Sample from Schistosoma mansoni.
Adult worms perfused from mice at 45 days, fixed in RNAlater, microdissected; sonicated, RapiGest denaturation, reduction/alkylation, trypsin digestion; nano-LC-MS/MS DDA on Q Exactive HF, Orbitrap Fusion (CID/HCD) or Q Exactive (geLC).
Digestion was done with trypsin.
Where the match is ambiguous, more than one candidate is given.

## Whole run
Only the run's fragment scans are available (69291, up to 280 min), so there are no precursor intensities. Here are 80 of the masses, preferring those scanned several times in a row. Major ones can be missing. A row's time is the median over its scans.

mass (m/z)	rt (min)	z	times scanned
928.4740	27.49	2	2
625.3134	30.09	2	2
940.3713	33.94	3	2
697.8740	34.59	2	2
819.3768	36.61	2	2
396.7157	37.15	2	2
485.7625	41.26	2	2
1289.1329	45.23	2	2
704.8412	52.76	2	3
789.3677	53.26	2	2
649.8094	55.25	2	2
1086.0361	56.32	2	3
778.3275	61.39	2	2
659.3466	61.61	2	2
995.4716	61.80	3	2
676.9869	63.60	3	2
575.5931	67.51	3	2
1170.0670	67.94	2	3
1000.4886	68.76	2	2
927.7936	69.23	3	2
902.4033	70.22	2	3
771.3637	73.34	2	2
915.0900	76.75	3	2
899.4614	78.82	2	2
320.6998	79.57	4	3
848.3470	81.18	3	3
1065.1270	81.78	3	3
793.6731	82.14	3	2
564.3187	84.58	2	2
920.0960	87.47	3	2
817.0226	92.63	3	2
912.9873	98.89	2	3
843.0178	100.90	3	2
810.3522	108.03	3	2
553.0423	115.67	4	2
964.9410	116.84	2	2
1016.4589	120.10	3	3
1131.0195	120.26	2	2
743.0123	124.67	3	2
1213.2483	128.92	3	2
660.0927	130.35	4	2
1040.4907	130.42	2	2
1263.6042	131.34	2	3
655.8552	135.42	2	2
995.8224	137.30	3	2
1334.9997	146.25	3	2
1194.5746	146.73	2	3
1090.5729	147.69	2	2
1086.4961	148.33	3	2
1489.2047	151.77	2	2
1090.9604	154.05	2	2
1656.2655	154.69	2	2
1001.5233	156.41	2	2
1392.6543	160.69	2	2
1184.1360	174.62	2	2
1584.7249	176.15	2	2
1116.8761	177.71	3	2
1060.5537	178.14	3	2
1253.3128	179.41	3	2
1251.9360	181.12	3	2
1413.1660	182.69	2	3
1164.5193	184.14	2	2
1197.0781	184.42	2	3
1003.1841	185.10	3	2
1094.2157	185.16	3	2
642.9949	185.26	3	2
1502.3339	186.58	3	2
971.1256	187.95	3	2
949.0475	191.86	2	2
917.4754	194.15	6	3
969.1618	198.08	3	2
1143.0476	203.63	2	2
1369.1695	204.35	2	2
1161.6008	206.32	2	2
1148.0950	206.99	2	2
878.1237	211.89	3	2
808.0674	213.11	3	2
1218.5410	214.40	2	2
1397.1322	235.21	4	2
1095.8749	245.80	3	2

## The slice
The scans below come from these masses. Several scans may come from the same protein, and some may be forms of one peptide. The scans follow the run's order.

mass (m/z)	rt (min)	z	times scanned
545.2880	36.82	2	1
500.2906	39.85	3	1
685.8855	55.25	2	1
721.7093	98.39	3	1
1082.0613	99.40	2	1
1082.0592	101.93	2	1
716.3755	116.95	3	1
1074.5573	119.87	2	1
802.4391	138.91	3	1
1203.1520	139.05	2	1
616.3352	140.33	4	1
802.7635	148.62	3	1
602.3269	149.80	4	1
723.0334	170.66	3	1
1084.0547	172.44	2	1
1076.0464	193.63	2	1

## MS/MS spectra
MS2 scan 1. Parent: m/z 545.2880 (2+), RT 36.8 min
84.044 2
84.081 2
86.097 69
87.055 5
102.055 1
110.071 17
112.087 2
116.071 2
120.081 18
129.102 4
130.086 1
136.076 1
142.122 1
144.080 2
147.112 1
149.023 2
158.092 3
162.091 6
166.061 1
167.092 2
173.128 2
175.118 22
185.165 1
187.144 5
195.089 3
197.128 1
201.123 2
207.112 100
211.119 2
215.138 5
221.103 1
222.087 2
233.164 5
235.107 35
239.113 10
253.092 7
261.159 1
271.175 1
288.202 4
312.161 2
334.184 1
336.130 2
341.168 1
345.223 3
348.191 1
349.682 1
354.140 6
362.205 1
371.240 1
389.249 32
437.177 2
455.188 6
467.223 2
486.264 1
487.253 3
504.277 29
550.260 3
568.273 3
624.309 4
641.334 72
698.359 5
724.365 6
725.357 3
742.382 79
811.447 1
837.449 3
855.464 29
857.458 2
Matched peaks: 175.118 -> y1+, 288.202 -> y2+, 389.249 -> y3+, 504.277 -> y4+, 641.334 -> y5+, 742.382 -> y6+, 855.464 -> y7+, 235.107 -> b2+, 348.191 -> b3+, 158.092 -> y1-NH3+, 271.175 -> y2-NH3+, 371.240 -> y3-H2O+, 486.264 -> y4-H2O+, 487.253 -> y4-NH3+, 624.309 -> y5-NH3+, 724.365 -> y6-H2O+, 725.357 -> y6-NH3+, 837.449 -> y7-H2O+, 207.112 -> a2+, 187.144 -> internal-IT-CO, 197.128 -> internal-IT-H2O, 211.119 -> internal-TH-CO, 215.138 -> internal-IT, 221.103 -> internal-TH-H2O, 233.164 -> internal-FI-CO, 239.113 -> internal-TH, 253.092 -> internal-HD, 261.159 -> internal-FI, 336.130 -> internal-THD-H2O, 354.140 -> internal-THD, 362.205 -> internal-FIT, 455.188 -> internal-THDT, 467.223 -> internal-ITHD, 86.097 -> immonium L/I, 110.071 -> immonium H, 112.087 -> immonium R-NH3, 120.081 -> immonium F
Rank 1: SFITHDTIR (confident, 99%)
Source protein: NADH-cytochrome b5 reductase (G4LXR9)

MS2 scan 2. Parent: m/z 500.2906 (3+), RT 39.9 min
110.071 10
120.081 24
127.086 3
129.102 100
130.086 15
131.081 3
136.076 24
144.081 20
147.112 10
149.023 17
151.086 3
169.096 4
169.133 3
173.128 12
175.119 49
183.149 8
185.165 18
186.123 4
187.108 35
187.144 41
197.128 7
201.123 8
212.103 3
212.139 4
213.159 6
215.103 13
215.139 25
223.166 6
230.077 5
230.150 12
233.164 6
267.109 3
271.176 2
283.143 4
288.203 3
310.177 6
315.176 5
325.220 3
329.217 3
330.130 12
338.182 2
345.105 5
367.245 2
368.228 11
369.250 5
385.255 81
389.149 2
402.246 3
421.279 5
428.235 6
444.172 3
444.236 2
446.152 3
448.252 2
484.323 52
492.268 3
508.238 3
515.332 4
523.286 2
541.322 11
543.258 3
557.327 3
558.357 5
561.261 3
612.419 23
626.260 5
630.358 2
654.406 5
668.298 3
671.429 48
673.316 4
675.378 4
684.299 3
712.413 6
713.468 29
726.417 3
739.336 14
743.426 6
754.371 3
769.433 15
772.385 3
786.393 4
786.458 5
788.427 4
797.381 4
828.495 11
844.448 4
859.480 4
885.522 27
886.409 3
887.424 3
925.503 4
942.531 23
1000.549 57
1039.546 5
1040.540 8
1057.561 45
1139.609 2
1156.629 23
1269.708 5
Matched peaks: 175.119 -> y1+, 288.203 -> y2+, 385.255 -> y3+, 484.323 -> y4+, 612.419 -> y5+, 713.468 -> y6+, 828.495 -> y7+, 942.531 -> y8+, 1057.561 -> y9+, 1156.629 -> y10+, 1269.708 -> y11+, 230.150 -> b2+, 557.327 -> b5+, 786.393 -> b7+, 271.176 -> y2-NH3+, 367.245 -> y3-H2O+, 368.228 -> y3-NH3+, 925.503 -> y8-NH3+, 1039.546 -> y9-H2O+, 1040.540 -> y9-NH3+, 1139.609 -> y10-NH3+, 212.139 -> b2-H2O+, 325.220 -> b3-H2O+, 329.217 -> internal-TKV, 345.105 -> internal-DND, 444.172 -> internal-VDND, 446.152 -> internal-DNDT
Rank 1: KTLVDNDTKVPLR (confident, 99%)
Source protein: NADH-cytochrome b5 reductase (G4LXR9)

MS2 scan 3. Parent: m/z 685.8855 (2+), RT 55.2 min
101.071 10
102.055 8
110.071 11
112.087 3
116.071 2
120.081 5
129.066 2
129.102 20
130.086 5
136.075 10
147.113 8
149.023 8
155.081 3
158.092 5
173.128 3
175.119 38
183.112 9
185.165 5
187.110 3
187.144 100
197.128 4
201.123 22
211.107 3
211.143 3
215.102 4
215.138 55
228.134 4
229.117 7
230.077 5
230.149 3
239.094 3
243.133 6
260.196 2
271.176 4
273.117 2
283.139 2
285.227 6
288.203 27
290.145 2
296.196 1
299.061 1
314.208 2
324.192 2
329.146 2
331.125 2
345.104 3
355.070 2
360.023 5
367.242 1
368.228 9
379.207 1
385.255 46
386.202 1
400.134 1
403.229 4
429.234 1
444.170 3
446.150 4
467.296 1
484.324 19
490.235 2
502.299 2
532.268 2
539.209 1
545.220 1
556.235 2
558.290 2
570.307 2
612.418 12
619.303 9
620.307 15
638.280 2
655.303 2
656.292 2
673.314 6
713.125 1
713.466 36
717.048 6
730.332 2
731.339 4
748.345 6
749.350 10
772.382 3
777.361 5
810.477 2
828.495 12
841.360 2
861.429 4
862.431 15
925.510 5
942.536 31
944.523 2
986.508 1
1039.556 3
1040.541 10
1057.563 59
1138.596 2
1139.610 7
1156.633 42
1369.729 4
Relative to scan 2, this peptide measures about 128.09 Da lighter. Recurring here: that scan's y3+, y4+, y5+, y6+, y7+, y8+, y9+ and y10+. Shifted by that mass: that scan's b5+ to 429.234 (b4+ here).
Matched peaks: 175.119 -> y1+, 288.203 -> y2+, 385.255 -> y3+, 484.324 -> y4+, 612.418 -> y5+, 713.466 -> y6+, 828.495 -> y7+, 942.536 -> y8+, 1057.563 -> y9+, 1156.633 -> y10+, 215.138 -> b2+, 314.208 -> b3+, 429.234 -> b4+, 986.508 -> b9+, 158.092 -> y1-NH3+, 271.176 -> y2-NH3+, 367.242 -> y3-H2O+, 368.228 -> y3-NH3+, 467.296 -> y4-NH3+, 810.477 -> y7-H2O+, 925.510 -> y8-NH3+, 1039.556 -> y9-H2O+, 1040.541 -> y9-NH3+, 1139.610 -> y10-NH3+, 570.307 -> y10-NH3++, 197.128 -> b2-H2O+, 296.196 -> b3-H2O+, 187.144 -> a2+, 211.143 -> internal-PL, 215.102 -> internal-VD, 230.077 -> internal-DN, 230.149 -> internal-TK, 329.146 -> internal-VDN, 331.125 -> internal-NDT, 345.104 -> internal-DND, 444.170 -> internal-VDND, 446.150 -> internal-DNDT, 112.087 -> immonium R-NH3
Rank 1: TLVDNDTKVPLR (confident, 99%)
Source protein: NADH-cytochrome b5 reductase (G4LXR9)

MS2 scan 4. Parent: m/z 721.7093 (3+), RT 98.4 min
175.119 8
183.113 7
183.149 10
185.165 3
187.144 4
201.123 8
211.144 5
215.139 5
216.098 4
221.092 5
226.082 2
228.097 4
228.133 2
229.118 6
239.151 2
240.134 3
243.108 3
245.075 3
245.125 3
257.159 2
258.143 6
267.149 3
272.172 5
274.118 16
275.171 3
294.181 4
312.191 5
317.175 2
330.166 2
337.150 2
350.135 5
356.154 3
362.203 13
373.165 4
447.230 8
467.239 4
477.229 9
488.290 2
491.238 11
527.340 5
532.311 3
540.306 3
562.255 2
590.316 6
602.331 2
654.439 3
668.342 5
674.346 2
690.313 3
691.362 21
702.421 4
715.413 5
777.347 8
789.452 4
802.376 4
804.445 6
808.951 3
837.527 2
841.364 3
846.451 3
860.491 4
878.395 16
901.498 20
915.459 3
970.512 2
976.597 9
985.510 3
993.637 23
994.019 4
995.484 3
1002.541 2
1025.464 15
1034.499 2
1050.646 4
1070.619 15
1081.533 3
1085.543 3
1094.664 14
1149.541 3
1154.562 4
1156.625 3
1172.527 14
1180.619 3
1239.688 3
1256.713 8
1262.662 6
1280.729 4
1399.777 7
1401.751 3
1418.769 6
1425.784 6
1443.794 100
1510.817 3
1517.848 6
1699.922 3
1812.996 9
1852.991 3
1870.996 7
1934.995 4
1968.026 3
Matched peaks: 275.171 -> y2+, 362.203 -> y3+, 477.229 -> y4+, 590.316 -> y5+, 691.362 -> y6+, 804.445 -> y7+, 901.498 -> y8+, 1002.541 -> y9+, 1262.662 -> y11+, 1418.769 -> y12+, 808.951 -> y14++, 1934.995 -> y17+, 229.118 -> b2+, 257.159 -> y2-H2O+, 985.510 -> y9-NH3+, 1870.996 -> y17-CH4SO+, 201.123 -> a2+, 258.143 -> a3+, 294.181 -> internal-TPI-H2O, 312.191 -> internal-TPI, 330.166 -> internal-TLD, 540.306 -> internal-PITLD
Rank 1: LDGNM(ox)VVRPYTPITLDSQK (confident, 99%)
Source protein: NADH-cytochrome b5 reductase (G4LXR9)

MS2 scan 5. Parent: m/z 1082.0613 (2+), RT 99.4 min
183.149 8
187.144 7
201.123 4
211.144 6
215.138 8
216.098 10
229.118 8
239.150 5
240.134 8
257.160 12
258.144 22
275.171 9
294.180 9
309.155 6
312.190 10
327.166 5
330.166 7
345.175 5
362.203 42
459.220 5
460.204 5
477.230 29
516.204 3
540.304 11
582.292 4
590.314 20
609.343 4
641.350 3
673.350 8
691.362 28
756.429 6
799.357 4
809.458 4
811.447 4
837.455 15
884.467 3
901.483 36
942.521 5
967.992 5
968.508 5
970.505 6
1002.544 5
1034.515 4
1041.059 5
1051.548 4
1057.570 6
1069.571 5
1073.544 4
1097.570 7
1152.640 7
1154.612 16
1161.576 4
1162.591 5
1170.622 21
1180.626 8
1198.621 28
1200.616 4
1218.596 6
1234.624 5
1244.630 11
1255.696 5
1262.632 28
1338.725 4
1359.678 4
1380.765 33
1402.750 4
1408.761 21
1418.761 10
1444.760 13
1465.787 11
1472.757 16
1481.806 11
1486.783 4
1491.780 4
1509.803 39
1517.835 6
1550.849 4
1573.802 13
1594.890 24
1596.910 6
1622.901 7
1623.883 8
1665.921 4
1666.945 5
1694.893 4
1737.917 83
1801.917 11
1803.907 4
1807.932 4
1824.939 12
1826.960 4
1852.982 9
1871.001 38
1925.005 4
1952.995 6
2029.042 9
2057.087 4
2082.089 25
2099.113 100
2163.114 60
Same neutral mass as scan 4, in a different charge state. Recurring here: scan 4's b2+, y2+, y3+, y4+, y5+, y6+, y9+ and y12+.
Matched peaks: 275.171 -> y2+, 362.203 -> y3+, 477.230 -> y4+, 590.314 -> y5+, 691.362 -> y6+, 1002.544 -> y9+, 1418.761 -> y12+, 1517.835 -> y13+, 229.118 -> b2+, 1161.576 -> b10+, 1359.678 -> b12+, 1472.757 -> b13+, 1573.802 -> b14+, 1801.917 -> b16+, 257.160 -> y2-H2O+, 345.175 -> y3-NH3+, 459.220 -> y4-H2O+, 460.204 -> y4-NH3+, 673.350 -> y6-H2O+, 884.467 -> y8-NH3+, 1871.001 -> y17-CH4SO+, 582.292 -> b6-CH4SO+, 837.455 -> b8-CH4SO+, 1097.570 -> b10-CH4SO+, 1198.621 -> b11-CH4SO+, 1408.761 -> b13-CH4SO+, 1509.803 -> b14-CH4SO+, 1737.917 -> b16-CH4SO+, 1824.939 -> b17-CH4SO+, 1952.995 -> b18-CH4SO+, 201.123 -> a2+, 258.144 -> a3+, 1444.760 -> a13+, 1073.544 -> parent-NH3++, 2163.114 -> parent+, 294.180 -> internal-TPI-H2O, 312.190 -> internal-TPI, 330.166 -> internal-TLD, 540.304 -> internal-PITLD
Rank 1: LDGNM(ox)VVRPYTPITLDSQK (confident, 99%)
Source protein: NADH-cytochrome b5 reductase (G4LXR9)

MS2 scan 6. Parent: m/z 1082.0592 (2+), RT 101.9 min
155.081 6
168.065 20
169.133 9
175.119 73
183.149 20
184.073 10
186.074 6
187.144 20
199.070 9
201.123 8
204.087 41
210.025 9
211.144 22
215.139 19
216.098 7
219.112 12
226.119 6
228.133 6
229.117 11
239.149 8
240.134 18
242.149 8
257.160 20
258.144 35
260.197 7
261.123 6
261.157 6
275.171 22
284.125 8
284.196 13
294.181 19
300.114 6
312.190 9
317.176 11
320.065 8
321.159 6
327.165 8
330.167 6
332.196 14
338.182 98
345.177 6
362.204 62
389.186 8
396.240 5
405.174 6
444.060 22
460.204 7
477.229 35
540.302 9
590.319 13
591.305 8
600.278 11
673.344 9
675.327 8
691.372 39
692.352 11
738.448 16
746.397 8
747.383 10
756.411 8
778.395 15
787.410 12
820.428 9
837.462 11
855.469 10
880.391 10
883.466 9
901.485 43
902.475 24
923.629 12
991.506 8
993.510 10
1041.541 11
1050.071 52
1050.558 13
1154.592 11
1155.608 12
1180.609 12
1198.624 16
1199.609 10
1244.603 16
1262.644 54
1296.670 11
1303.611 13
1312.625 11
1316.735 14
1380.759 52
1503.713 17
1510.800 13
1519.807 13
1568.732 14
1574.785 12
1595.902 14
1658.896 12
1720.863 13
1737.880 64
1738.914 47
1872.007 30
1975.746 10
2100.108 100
The same neutral mass as scan 4, in a different charge state, but 4 min later. The peaks in common include scan 4's b2+, y2+, y3+, y4+, y5+, y6+ and y8+.
Matched peaks: 275.171 -> y2+, 362.204 -> y3+, 477.229 -> y4+, 590.319 -> y5+, 691.372 -> y6+, 901.485 -> y8+, 229.117 -> b2+, 1262.644 -> b11+, 787.410 -> b14++, 257.160 -> y2-H2O+, 345.177 -> y3-NH3+, 460.204 -> y4-NH3+, 673.344 -> y6-H2O+, 837.462 -> b8-CH4SO+, 1198.624 -> b11-CH4SO+, 1244.603 -> b11-H2O+, 778.395 -> b14-H2O++, 201.123 -> a2+, 258.144 -> a3+, 294.181 -> internal-TPI-H2O, 312.190 -> internal-TPI, 330.167 -> internal-TLD, 540.302 -> internal-PITLD
Rank 1: LDGNM(ox)VVRPYTPITLDSQK (fairly confident, 90%)
Source protein: NADH-cytochrome b5 reductase (G4LXR9)

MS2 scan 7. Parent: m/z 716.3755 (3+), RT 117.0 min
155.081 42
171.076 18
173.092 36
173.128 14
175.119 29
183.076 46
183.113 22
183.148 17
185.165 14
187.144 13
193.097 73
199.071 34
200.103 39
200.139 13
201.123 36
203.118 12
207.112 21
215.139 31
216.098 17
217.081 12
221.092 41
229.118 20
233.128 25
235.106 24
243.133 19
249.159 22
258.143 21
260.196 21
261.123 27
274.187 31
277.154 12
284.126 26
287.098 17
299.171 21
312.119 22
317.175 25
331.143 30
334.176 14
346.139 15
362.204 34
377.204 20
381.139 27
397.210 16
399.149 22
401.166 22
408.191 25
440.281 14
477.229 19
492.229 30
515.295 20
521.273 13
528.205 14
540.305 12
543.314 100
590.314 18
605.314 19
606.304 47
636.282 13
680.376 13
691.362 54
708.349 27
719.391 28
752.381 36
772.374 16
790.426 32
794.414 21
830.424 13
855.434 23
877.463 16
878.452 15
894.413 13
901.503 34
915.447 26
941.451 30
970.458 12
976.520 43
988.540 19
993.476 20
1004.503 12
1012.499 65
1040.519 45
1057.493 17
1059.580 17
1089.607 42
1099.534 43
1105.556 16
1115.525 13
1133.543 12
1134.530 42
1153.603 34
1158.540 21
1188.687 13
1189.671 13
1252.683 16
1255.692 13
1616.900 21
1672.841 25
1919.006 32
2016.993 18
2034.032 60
Against scan 6, this peptide measures about 16.00 Da lighter. Recurring here: scan 6's b2+, y3+, y4+, y5+, y6+ and y8+.
Matched peaks: 362.204 -> y3+, 477.229 -> y4+, 590.314 -> y5+, 691.362 -> y6+, 901.503 -> y8+, 1616.900 -> y14+, 1919.006 -> y17+, 2034.032 -> y18+, 229.118 -> b2+, 173.092 -> y3-NH3++, 2016.993 -> y18-NH3+, 201.123 -> a2+, 258.143 -> a3+
Rank 1: LDGNMVVRPYTPITLDSQK (fairly confident, 90%)
Source protein: NADH-cytochrome b5 reductase (G4LXR9)

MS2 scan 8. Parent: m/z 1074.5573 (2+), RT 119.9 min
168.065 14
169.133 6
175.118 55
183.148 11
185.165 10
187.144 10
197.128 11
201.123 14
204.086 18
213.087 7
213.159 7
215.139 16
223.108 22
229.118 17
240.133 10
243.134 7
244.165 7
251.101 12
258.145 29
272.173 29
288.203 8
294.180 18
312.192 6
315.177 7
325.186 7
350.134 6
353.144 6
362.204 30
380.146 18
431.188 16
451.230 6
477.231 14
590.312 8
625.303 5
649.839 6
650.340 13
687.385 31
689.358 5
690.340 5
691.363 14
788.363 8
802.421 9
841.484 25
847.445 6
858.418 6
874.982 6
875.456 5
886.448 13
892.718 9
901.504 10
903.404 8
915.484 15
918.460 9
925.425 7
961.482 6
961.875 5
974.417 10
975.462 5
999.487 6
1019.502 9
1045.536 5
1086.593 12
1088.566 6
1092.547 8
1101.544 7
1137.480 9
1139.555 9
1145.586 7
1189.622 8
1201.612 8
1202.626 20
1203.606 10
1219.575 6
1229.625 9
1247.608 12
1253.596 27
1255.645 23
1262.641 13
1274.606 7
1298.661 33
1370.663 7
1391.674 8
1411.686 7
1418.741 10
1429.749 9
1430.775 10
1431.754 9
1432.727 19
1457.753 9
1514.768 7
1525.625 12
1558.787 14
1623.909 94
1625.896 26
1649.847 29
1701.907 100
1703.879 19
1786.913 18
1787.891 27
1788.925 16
Against scan 7, the neutral mass is about 1.00 Da heavier. The peaks in common include that scan's b2+, y3+, y4+, y5+, y6+ and y8+.
Matched peaks: 362.204 -> y3+, 477.231 -> y4+, 590.312 -> y5+, 691.363 -> y6+, 901.504 -> y8+, 1262.641 -> y11+, 1418.741 -> y12+, 229.118 -> b2+, 886.448 -> b8+, 1247.608 -> b11+, 1457.753 -> b13+, 1558.787 -> b14+, 1786.913 -> b16+, 201.123 -> a2+, 258.145 -> a3+, 1429.749 -> a13+
Rank 1: LDGN(deam)MVVRPYTPITLDSQK (leaning, 75%)
Source protein: NADH-cytochrome b5 reductase (G4LXR9), if the peptide is right

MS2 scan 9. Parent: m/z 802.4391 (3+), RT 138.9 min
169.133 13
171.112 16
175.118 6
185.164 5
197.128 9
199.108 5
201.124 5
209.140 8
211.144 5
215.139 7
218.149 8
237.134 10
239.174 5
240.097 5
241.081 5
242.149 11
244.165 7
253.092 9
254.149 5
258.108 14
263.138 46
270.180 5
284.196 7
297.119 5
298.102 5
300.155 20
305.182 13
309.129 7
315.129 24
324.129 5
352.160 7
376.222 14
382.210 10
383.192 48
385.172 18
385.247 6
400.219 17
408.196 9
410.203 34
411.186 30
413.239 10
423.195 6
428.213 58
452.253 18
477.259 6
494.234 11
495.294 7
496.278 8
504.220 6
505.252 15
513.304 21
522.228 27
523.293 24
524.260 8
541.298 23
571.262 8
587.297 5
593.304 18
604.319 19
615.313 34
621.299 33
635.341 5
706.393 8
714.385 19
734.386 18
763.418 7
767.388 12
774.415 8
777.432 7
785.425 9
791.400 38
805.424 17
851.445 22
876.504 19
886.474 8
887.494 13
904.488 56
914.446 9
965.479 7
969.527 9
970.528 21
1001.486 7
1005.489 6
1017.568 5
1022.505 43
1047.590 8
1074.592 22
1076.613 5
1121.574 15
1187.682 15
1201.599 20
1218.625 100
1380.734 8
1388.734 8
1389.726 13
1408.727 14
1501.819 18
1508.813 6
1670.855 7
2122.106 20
Matched peaks: 218.149 -> y2+, 305.182 -> y3+, 452.253 -> y4+, 615.313 -> y5+, 714.385 -> y6+, 851.445 -> y7+, 965.479 -> y8+, 1022.505 -> y9+, 1121.574 -> y10+, 1218.625 -> y11+, 1388.734 -> y13+, 1501.819 -> y14+, 2122.106 -> y20+, 171.112 -> b2+, 284.196 -> b3+, 805.424 -> b8+, 904.488 -> b9+, 1017.568 -> b10+, 1074.592 -> b11+, 1187.682 -> b12+, 201.124 -> y2-NH3+, 1005.489 -> y9-NH3+, 1201.599 -> y11-NH3+, 886.474 -> b9-H2O+, 887.494 -> b18-NH3++, 254.149 -> internal-PVG, 270.180 -> internal-VLG, 309.129 -> internal-GNH, 324.129 -> internal-ADH, 352.160 -> internal-DHV, 385.172 -> internal-PTAD, 408.196 -> internal-VGNH, 423.195 -> internal-ADHV, 505.252 -> internal-PVGNH, 522.228 -> internal-PTADH, 604.319 -> internal-PVGNHV, 621.299 -> internal-PTADHV, 1389.726 -> y13+ iso1
Rank 1: LGLPTADHVLGLPVGNHVYFSAK (confident, 99%)
Source protein: NADH-cytochrome b5 reductase (G4LXR9)

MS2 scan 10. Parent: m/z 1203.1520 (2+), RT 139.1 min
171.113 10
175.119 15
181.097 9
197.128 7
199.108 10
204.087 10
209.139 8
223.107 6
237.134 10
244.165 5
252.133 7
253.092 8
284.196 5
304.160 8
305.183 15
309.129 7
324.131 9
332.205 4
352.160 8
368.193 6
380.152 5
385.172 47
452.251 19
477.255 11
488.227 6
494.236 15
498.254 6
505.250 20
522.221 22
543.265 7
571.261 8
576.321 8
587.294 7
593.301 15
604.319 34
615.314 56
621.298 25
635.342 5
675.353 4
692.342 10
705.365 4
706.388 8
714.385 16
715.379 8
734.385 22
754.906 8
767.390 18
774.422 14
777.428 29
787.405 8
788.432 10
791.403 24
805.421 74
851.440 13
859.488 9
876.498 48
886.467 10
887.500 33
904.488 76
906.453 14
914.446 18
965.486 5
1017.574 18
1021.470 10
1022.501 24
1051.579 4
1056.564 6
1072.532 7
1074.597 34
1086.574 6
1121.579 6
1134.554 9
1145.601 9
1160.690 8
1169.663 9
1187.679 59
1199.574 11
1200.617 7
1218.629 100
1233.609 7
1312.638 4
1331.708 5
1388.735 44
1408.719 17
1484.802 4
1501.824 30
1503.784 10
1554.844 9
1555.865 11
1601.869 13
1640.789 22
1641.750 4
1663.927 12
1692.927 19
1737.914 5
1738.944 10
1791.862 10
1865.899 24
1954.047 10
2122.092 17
Same neutral mass as scan 9, in a different charge state and at about the same time. The peaks in common include that scan's y7+, y8+, y9+, y10+, y11+, y13+, y14+ and y20+.
Matched peaks: 305.183 -> y3+, 452.251 -> y4+, 615.314 -> y5+, 714.385 -> y6+, 851.440 -> y7+, 965.486 -> y8+, 1022.501 -> y9+, 1121.579 -> y10+, 1218.629 -> y11+, 1331.708 -> y12+, 1388.735 -> y13+, 1501.824 -> y14+, 2122.092 -> y20+, 171.113 -> b2+, 284.196 -> b3+, 805.421 -> b8+, 904.488 -> b9+, 1017.574 -> b10+, 1074.597 -> b11+, 1187.679 -> b12+, 1554.844 -> b16+, 1954.047 -> b19+, 1200.617 -> y11-H2O+, 1484.802 -> y14-NH3+, 787.405 -> b8-H2O+, 886.467 -> b9-H2O+, 1169.663 -> b12-H2O+, 887.500 -> b18-NH3++, 777.428 -> a8+, 876.498 -> a9+, 181.097 -> internal-PT-H2O, 197.128 -> internal-PV, 199.108 -> internal-PT, 209.139 -> internal-HV-CO, 237.134 -> internal-HV, 253.092 -> internal-DH, 309.129 -> internal-GNH, 324.131 -> internal-ADH, 352.160 -> internal-DHV, 368.193 -> internal-PVGN, 385.172 -> internal-PTAD, 505.250 -> internal-PVGNH, 604.319 -> internal-PVGNHV, 621.298 -> internal-PTADHV
Rank 1: LGLPTADHVLGLPVGNHVYFSAK (confident, 99%)
Source protein: NADH-cytochrome b5 reductase (G4LXR9)

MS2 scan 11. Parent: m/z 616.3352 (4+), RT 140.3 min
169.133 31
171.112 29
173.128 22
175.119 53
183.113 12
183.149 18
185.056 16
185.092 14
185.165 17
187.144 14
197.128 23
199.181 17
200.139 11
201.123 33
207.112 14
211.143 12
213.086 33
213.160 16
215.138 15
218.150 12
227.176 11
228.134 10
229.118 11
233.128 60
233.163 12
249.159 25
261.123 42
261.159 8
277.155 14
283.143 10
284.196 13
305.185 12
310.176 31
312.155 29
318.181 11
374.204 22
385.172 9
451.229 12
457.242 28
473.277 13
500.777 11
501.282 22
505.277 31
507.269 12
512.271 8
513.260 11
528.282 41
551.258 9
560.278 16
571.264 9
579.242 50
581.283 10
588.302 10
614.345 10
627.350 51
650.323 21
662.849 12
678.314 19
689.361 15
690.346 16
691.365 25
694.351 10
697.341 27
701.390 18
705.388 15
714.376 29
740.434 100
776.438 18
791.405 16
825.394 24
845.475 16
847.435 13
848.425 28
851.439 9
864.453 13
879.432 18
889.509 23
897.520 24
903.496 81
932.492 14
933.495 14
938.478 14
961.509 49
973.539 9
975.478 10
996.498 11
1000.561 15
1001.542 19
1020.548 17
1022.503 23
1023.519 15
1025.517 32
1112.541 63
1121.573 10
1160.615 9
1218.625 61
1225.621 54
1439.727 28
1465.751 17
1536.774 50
Matched peaks: 218.150 -> y2+, 305.185 -> y3+, 714.376 -> y6+, 851.439 -> y7+, 1022.503 -> y9+, 1121.573 -> y10+, 1218.625 -> y11+, 171.112 -> b2+, 284.196 -> b3+, 961.509 -> b9+, 200.139 -> y2-H2O+, 201.123 -> y2-NH3+
Rank 1: LGLPTADH(cam)VLGLPVGNHVYFSAK (doubtful, 30%) / (cam)-LGLPTADHVLGLPVGNHVYFSAK (doubtful, 5%)
Too few site-determining ions to place the modification firmly.
Source protein: NADH-cytochrome b5 reductase (G4LXR9), if the peptide is right

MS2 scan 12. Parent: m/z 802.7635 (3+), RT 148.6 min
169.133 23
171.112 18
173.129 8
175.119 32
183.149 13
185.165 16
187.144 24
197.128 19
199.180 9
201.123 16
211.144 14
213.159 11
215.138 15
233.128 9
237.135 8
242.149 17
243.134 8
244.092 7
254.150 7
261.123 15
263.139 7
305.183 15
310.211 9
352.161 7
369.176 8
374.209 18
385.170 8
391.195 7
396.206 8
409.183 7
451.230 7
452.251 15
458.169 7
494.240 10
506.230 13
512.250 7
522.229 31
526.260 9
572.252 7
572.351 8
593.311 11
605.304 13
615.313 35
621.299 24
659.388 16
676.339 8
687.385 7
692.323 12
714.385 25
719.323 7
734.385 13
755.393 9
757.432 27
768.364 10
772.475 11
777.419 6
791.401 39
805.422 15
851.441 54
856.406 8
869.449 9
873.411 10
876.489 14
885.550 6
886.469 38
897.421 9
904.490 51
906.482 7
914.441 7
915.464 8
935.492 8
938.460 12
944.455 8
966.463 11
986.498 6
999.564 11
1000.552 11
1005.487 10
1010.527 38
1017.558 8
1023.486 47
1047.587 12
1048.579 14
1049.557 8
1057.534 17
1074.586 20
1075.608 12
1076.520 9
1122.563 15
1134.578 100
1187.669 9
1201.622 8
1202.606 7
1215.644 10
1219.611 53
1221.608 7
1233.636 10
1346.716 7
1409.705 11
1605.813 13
Compared with scan 9, this peptide measures about 0.97 Da heavier. Shared peaks include that scan's b10+, b11+, b12+, y3+, y4+, y5+, y6+ and y7+. Moved by the same mass: that scan's y8+ to 966.463, y9+ to 1023.486, y10+ to 1122.563, y11+ to 1219.611.
Matched peaks: 305.183 -> y3+, 452.251 -> y4+, 615.313 -> y5+, 714.385 -> y6+, 851.441 -> y7+, 966.463 -> y8+, 1023.486 -> y9+, 512.250 -> y9++, 1122.563 -> y10+, 1219.611 -> y11+, 171.112 -> b2+, 805.422 -> b8+, 904.490 -> b9+, 1017.558 -> b10+, 1074.586 -> b11+, 1187.669 -> b12+, 201.123 -> y2-NH3+, 1005.487 -> y9-H2O+, 1201.622 -> y11-H2O+, 1202.606 -> y11-NH3+, 886.469 -> b9-H2O+, 999.564 -> b10-H2O+, 876.489 -> a9+, 254.150 -> internal-PVG, 310.211 -> internal-LPV, 352.161 -> internal-DHV, 369.176 -> internal-PVGN(deam), 385.170 -> internal-PTAD, 409.183 -> internal-VGN(deam)H, 522.229 -> internal-PTADH, 605.304 -> internal-PVGN(deam)HV, 621.299 -> internal-PTADHV
Rank 1: LGLPTADHVLGLPVGN(deam)HVYFSAK (confident, 99%)
Source protein: NADH-cytochrome b5 reductase (G4LXR9)

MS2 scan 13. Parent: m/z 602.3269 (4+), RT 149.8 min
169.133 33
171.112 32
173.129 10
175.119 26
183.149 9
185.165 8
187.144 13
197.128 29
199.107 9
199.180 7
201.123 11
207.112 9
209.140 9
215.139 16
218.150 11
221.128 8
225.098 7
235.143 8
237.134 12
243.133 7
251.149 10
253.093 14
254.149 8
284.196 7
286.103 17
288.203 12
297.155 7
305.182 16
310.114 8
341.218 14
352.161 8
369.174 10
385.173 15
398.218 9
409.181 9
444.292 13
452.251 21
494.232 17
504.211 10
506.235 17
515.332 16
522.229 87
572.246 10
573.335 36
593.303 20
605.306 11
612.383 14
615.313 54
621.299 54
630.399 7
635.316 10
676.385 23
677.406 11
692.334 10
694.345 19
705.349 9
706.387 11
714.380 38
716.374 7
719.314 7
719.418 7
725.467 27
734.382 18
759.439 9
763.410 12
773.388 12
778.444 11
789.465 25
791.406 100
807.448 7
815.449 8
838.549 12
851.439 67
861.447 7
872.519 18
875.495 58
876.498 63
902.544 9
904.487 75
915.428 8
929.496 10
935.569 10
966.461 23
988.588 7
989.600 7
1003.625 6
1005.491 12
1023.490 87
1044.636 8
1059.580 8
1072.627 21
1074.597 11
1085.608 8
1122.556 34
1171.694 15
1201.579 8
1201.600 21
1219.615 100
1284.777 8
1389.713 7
Same neutral mass as scan 12, in a different charge state. Recurring here: that scan's y4+, y5+, y6+, y7+, y8+, y9+, y10+ and y11+.
Matched peaks: 218.150 -> y2+, 305.182 -> y3+, 452.251 -> y4+, 615.313 -> y5+, 714.380 -> y6+, 851.439 -> y7+, 966.461 -> y8+, 1023.490 -> y9+, 1122.556 -> y10+, 1219.615 -> y11+, 1389.713 -> y13+, 171.112 -> b2+, 284.196 -> b3+, 904.487 -> b9+, 1074.597 -> b11+, 201.123 -> y2-NH3+, 1201.600 -> y11-H2O+, 861.447 -> y16-NH3++, 876.498 -> a9+, 254.149 -> internal-PVG, 310.114 -> internal-GN(deam)H, 352.161 -> internal-DHV, 369.174 -> internal-PVGN(deam), 385.173 -> internal-PTAD, 409.181 -> internal-VGN(deam)H, 506.235 -> internal-PVGN(deam)H, 522.229 -> internal-PTADH, 605.306 -> internal-PVGN(deam)HV, 621.299 -> internal-PTADHV
Rank 1: LGLPTADHVLGLPVGN(deam)HVYFSAK (confident, 99%)
Source protein: NADH-cytochrome b5 reductase (G4LXR9)

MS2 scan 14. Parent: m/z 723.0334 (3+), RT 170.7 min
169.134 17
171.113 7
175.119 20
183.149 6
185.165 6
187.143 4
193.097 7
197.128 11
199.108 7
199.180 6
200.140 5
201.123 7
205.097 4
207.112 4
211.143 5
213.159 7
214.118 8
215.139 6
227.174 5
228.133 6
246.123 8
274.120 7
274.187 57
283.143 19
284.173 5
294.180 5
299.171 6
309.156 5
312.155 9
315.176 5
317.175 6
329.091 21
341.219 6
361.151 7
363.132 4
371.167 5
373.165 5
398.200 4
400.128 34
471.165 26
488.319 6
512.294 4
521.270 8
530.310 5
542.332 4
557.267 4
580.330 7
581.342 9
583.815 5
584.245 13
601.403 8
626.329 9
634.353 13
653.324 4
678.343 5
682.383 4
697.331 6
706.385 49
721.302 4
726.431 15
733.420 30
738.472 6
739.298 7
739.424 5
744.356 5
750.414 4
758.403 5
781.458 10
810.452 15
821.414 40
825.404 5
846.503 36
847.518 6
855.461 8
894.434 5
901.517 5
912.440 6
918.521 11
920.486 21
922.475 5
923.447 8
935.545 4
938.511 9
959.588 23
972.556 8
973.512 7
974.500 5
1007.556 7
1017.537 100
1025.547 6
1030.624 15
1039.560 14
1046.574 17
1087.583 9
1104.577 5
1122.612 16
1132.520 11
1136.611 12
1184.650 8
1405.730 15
Matched peaks: 175.119 -> y1+, 274.187 -> y2+, 706.385 -> y6+, 821.414 -> y7+, 920.486 -> y8+, 1017.537 -> y9+, 214.118 -> b3+, 361.151 -> b4+, 739.298 -> b7+, 721.302 -> b7-H2O+, 299.171 -> internal-LAN, 312.155 -> internal-PVD, 363.132 -> internal-M(ox)SQ
Rank 1: GGVM(ox)SQYLANLPVDGFIDVR (confident, 99%)
Source protein: NADH-cytochrome b5 reductase (G4LXR9)

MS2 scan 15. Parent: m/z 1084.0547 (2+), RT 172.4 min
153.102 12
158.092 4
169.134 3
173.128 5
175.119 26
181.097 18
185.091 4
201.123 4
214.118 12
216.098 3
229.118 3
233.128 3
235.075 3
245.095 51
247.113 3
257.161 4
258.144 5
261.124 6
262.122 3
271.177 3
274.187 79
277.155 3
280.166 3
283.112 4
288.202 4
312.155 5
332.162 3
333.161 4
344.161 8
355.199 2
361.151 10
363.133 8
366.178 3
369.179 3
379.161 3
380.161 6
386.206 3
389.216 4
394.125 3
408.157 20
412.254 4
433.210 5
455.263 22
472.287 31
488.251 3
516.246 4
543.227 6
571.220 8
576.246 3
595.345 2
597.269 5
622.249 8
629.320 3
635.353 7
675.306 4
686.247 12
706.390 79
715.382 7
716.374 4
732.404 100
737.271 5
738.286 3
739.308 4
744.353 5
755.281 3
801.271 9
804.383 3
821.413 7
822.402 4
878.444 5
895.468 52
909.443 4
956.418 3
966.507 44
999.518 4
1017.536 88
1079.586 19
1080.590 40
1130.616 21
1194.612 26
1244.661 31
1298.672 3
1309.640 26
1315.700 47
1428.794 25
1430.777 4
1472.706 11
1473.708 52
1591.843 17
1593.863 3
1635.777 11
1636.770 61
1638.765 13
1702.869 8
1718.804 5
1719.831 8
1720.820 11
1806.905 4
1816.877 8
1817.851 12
Same neutral mass as scan 14, in a different charge state, but 2 min later. Recurring here: scan 14's b3+, b4+, b7+, y1+, y2+, y6+, y7+ and y9+.
Matched peaks: 175.119 -> y1+, 274.187 -> y2+, 389.216 -> y3+, 706.390 -> y6+, 821.413 -> y7+, 1017.536 -> y9+, 1130.616 -> y10+, 1244.661 -> y11+, 1315.700 -> y12+, 1428.794 -> y13+, 1591.843 -> y14+, 214.118 -> b3+, 361.151 -> b4+, 576.246 -> b6+, 739.308 -> b7+, 158.092 -> y1-NH3+, 257.161 -> y2-NH3+, 804.383 -> y7-NH3+, 999.518 -> y9-H2O+, 1298.672 -> y12-NH3+, 1702.869 -> y15-NH3+, 895.468 -> y16-NH3++, 675.306 -> b7-CH4SO+, 333.161 -> a4+, 312.155 -> internal-PVD, 363.133 -> internal-M(ox)SQ, 369.179 -> internal-PVDG, 379.161 -> internal-SQY, 412.254 -> internal-LANL, 433.210 -> internal-DGFI, 516.246 -> internal-PVDGF
Rank 1: GGVM(ox)SQYLANLPVDGFIDVR (fairly confident, 90%)
Source protein: NADH-cytochrome b5 reductase (G4LXR9)

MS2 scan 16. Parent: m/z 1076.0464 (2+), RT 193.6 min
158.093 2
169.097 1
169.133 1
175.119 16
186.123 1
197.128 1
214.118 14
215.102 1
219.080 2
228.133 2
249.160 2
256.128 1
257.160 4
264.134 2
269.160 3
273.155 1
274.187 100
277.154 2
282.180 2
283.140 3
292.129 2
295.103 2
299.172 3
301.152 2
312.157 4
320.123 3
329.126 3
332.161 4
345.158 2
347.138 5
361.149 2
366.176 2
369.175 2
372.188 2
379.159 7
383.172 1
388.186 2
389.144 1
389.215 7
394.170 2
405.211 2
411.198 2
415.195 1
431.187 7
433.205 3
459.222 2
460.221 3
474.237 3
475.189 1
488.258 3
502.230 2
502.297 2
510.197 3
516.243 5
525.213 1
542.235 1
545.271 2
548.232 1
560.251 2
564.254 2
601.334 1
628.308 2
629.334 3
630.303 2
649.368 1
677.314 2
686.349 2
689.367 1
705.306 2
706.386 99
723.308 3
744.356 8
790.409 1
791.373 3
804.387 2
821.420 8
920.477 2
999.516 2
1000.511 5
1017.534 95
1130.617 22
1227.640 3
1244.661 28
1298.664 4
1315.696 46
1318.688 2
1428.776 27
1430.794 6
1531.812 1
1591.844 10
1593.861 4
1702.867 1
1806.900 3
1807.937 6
Against scan 14, the neutral mass is about 16.00 Da lighter. The peaks in common include scan 14's b3+, y1+, y2+, y6+, y7+, y8+ and y9+. Shifted by that mass: scan 14's b4+ to 345.158, b7+ to 723.308.
Matched peaks: 175.119 -> y1+, 274.187 -> y2+, 389.215 -> y3+, 502.297 -> y4+, 649.368 -> y5+, 706.386 -> y6+, 821.420 -> y7+, 920.477 -> y8+, 1017.534 -> y9+, 1130.617 -> y10+, 1244.661 -> y11+, 1315.696 -> y12+, 1428.776 -> y13+, 1591.844 -> y14+, 214.118 -> b3+, 345.158 -> b4+, 560.251 -> b6+, 723.308 -> b7+, 158.093 -> y1-NH3+, 257.160 -> y2-NH3+, 372.188 -> y3-NH3+, 804.387 -> y7-NH3+, 999.516 -> y9-H2O+, 1000.511 -> y9-NH3+, 1227.640 -> y11-NH3+, 1298.664 -> y12-NH3+, 1702.867 -> y15-NH3+, 542.235 -> b6-H2O+, 705.306 -> b7-H2O+, 186.123 -> a3+, 169.133 -> internal-PV-CO, 197.128 -> internal-PV, 215.102 -> internal-VD, 219.080 -> internal-MS, 228.133 -> internal-NL, 249.160 -> internal-YL-CO, 264.134 -> internal-QY-CO, 277.154 -> internal-YL, 292.129 -> internal-QY, 299.172 -> internal-LAN, 312.157 -> internal-PVD, 320.123 -> internal-DGF, 329.126 -> internal-MSQ-H2O, 347.138 -> internal-MSQ, 361.149 -> internal-SQY-H2O, 369.175 -> internal-PVDG, 379.159 -> internal-SQY, 405.211 -> internal-QYL, 433.205 -> internal-DGFI, 510.197 -> internal-MSQY, 516.243 -> internal-PVDGF
Rank 1: GGVMSQYLANLPVDGFIDVR (confident, 99%)
Source protein: NADH-cytochrome b5 reductase (G4LXR9)

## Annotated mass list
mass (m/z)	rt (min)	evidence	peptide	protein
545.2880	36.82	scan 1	SFITHDTIR	NADH-cytochrome b5 reductase (G4LXR9)
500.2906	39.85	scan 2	KTLVDNDTKVPLR	NADH-cytochrome b5 reductase (G4LXR9)
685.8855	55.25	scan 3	TLVDNDTKVPLR	NADH-cytochrome b5 reductase (G4LXR9)
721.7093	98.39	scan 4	LDGNM(ox)VVRPYTPITLDSQK	NADH-cytochrome b5 reductase (G4LXR9)
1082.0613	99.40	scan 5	LDGNM(ox)VVRPYTPITLDSQK	NADH-cytochrome b5 reductase (G4LXR9)
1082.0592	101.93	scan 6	LDGNM(ox)VVRPYTPITLDSQK	NADH-cytochrome b5 reductase (G4LXR9)
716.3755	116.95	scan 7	LDGNMVVRPYTPITLDSQK	NADH-cytochrome b5 reductase (G4LXR9)
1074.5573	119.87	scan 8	LDGN(deam)MVVRPYTPITLDSQK (uncertain)	NADH-cytochrome b5 reductase (G4LXR9), if the peptide is right
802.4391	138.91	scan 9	LGLPTADHVLGLPVGNHVYFSAK	NADH-cytochrome b5 reductase (G4LXR9)
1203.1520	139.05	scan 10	LGLPTADHVLGLPVGNHVYFSAK	NADH-cytochrome b5 reductase (G4LXR9)
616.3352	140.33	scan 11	LGLPTADH(cam)VLGLPVGNHVYFSAK (only a guess)	NADH-cytochrome b5 reductase (G4LXR9), if the peptide is right
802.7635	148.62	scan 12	LGLPTADHVLGLPVGN(deam)HVYFSAK	NADH-cytochrome b5 reductase (G4LXR9)
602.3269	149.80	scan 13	LGLPTADHVLGLPVGN(deam)HVYFSAK	NADH-cytochrome b5 reductase (G4LXR9)
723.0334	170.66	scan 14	GGVM(ox)SQYLANLPVDGFIDVR	NADH-cytochrome b5 reductase (G4LXR9)
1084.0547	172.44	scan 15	GGVM(ox)SQYLANLPVDGFIDVR	NADH-cytochrome b5 reductase (G4LXR9)
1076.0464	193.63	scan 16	GGVMSQYLANLPVDGFIDVR	NADH-cytochrome b5 reductase (G4LXR9)

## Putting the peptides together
- Scans 1, 2, 3, 4, 5, 6, 7, 9, 10, 12, 13, 14, 15 and 16: 6 peptides of NADH-cytochrome b5 reductase (G4LXR9). These scans cover residues 37-49, 54-62, 65-106 and 127-146 of its 304 residues. Scans 8 and 11 may belong here too.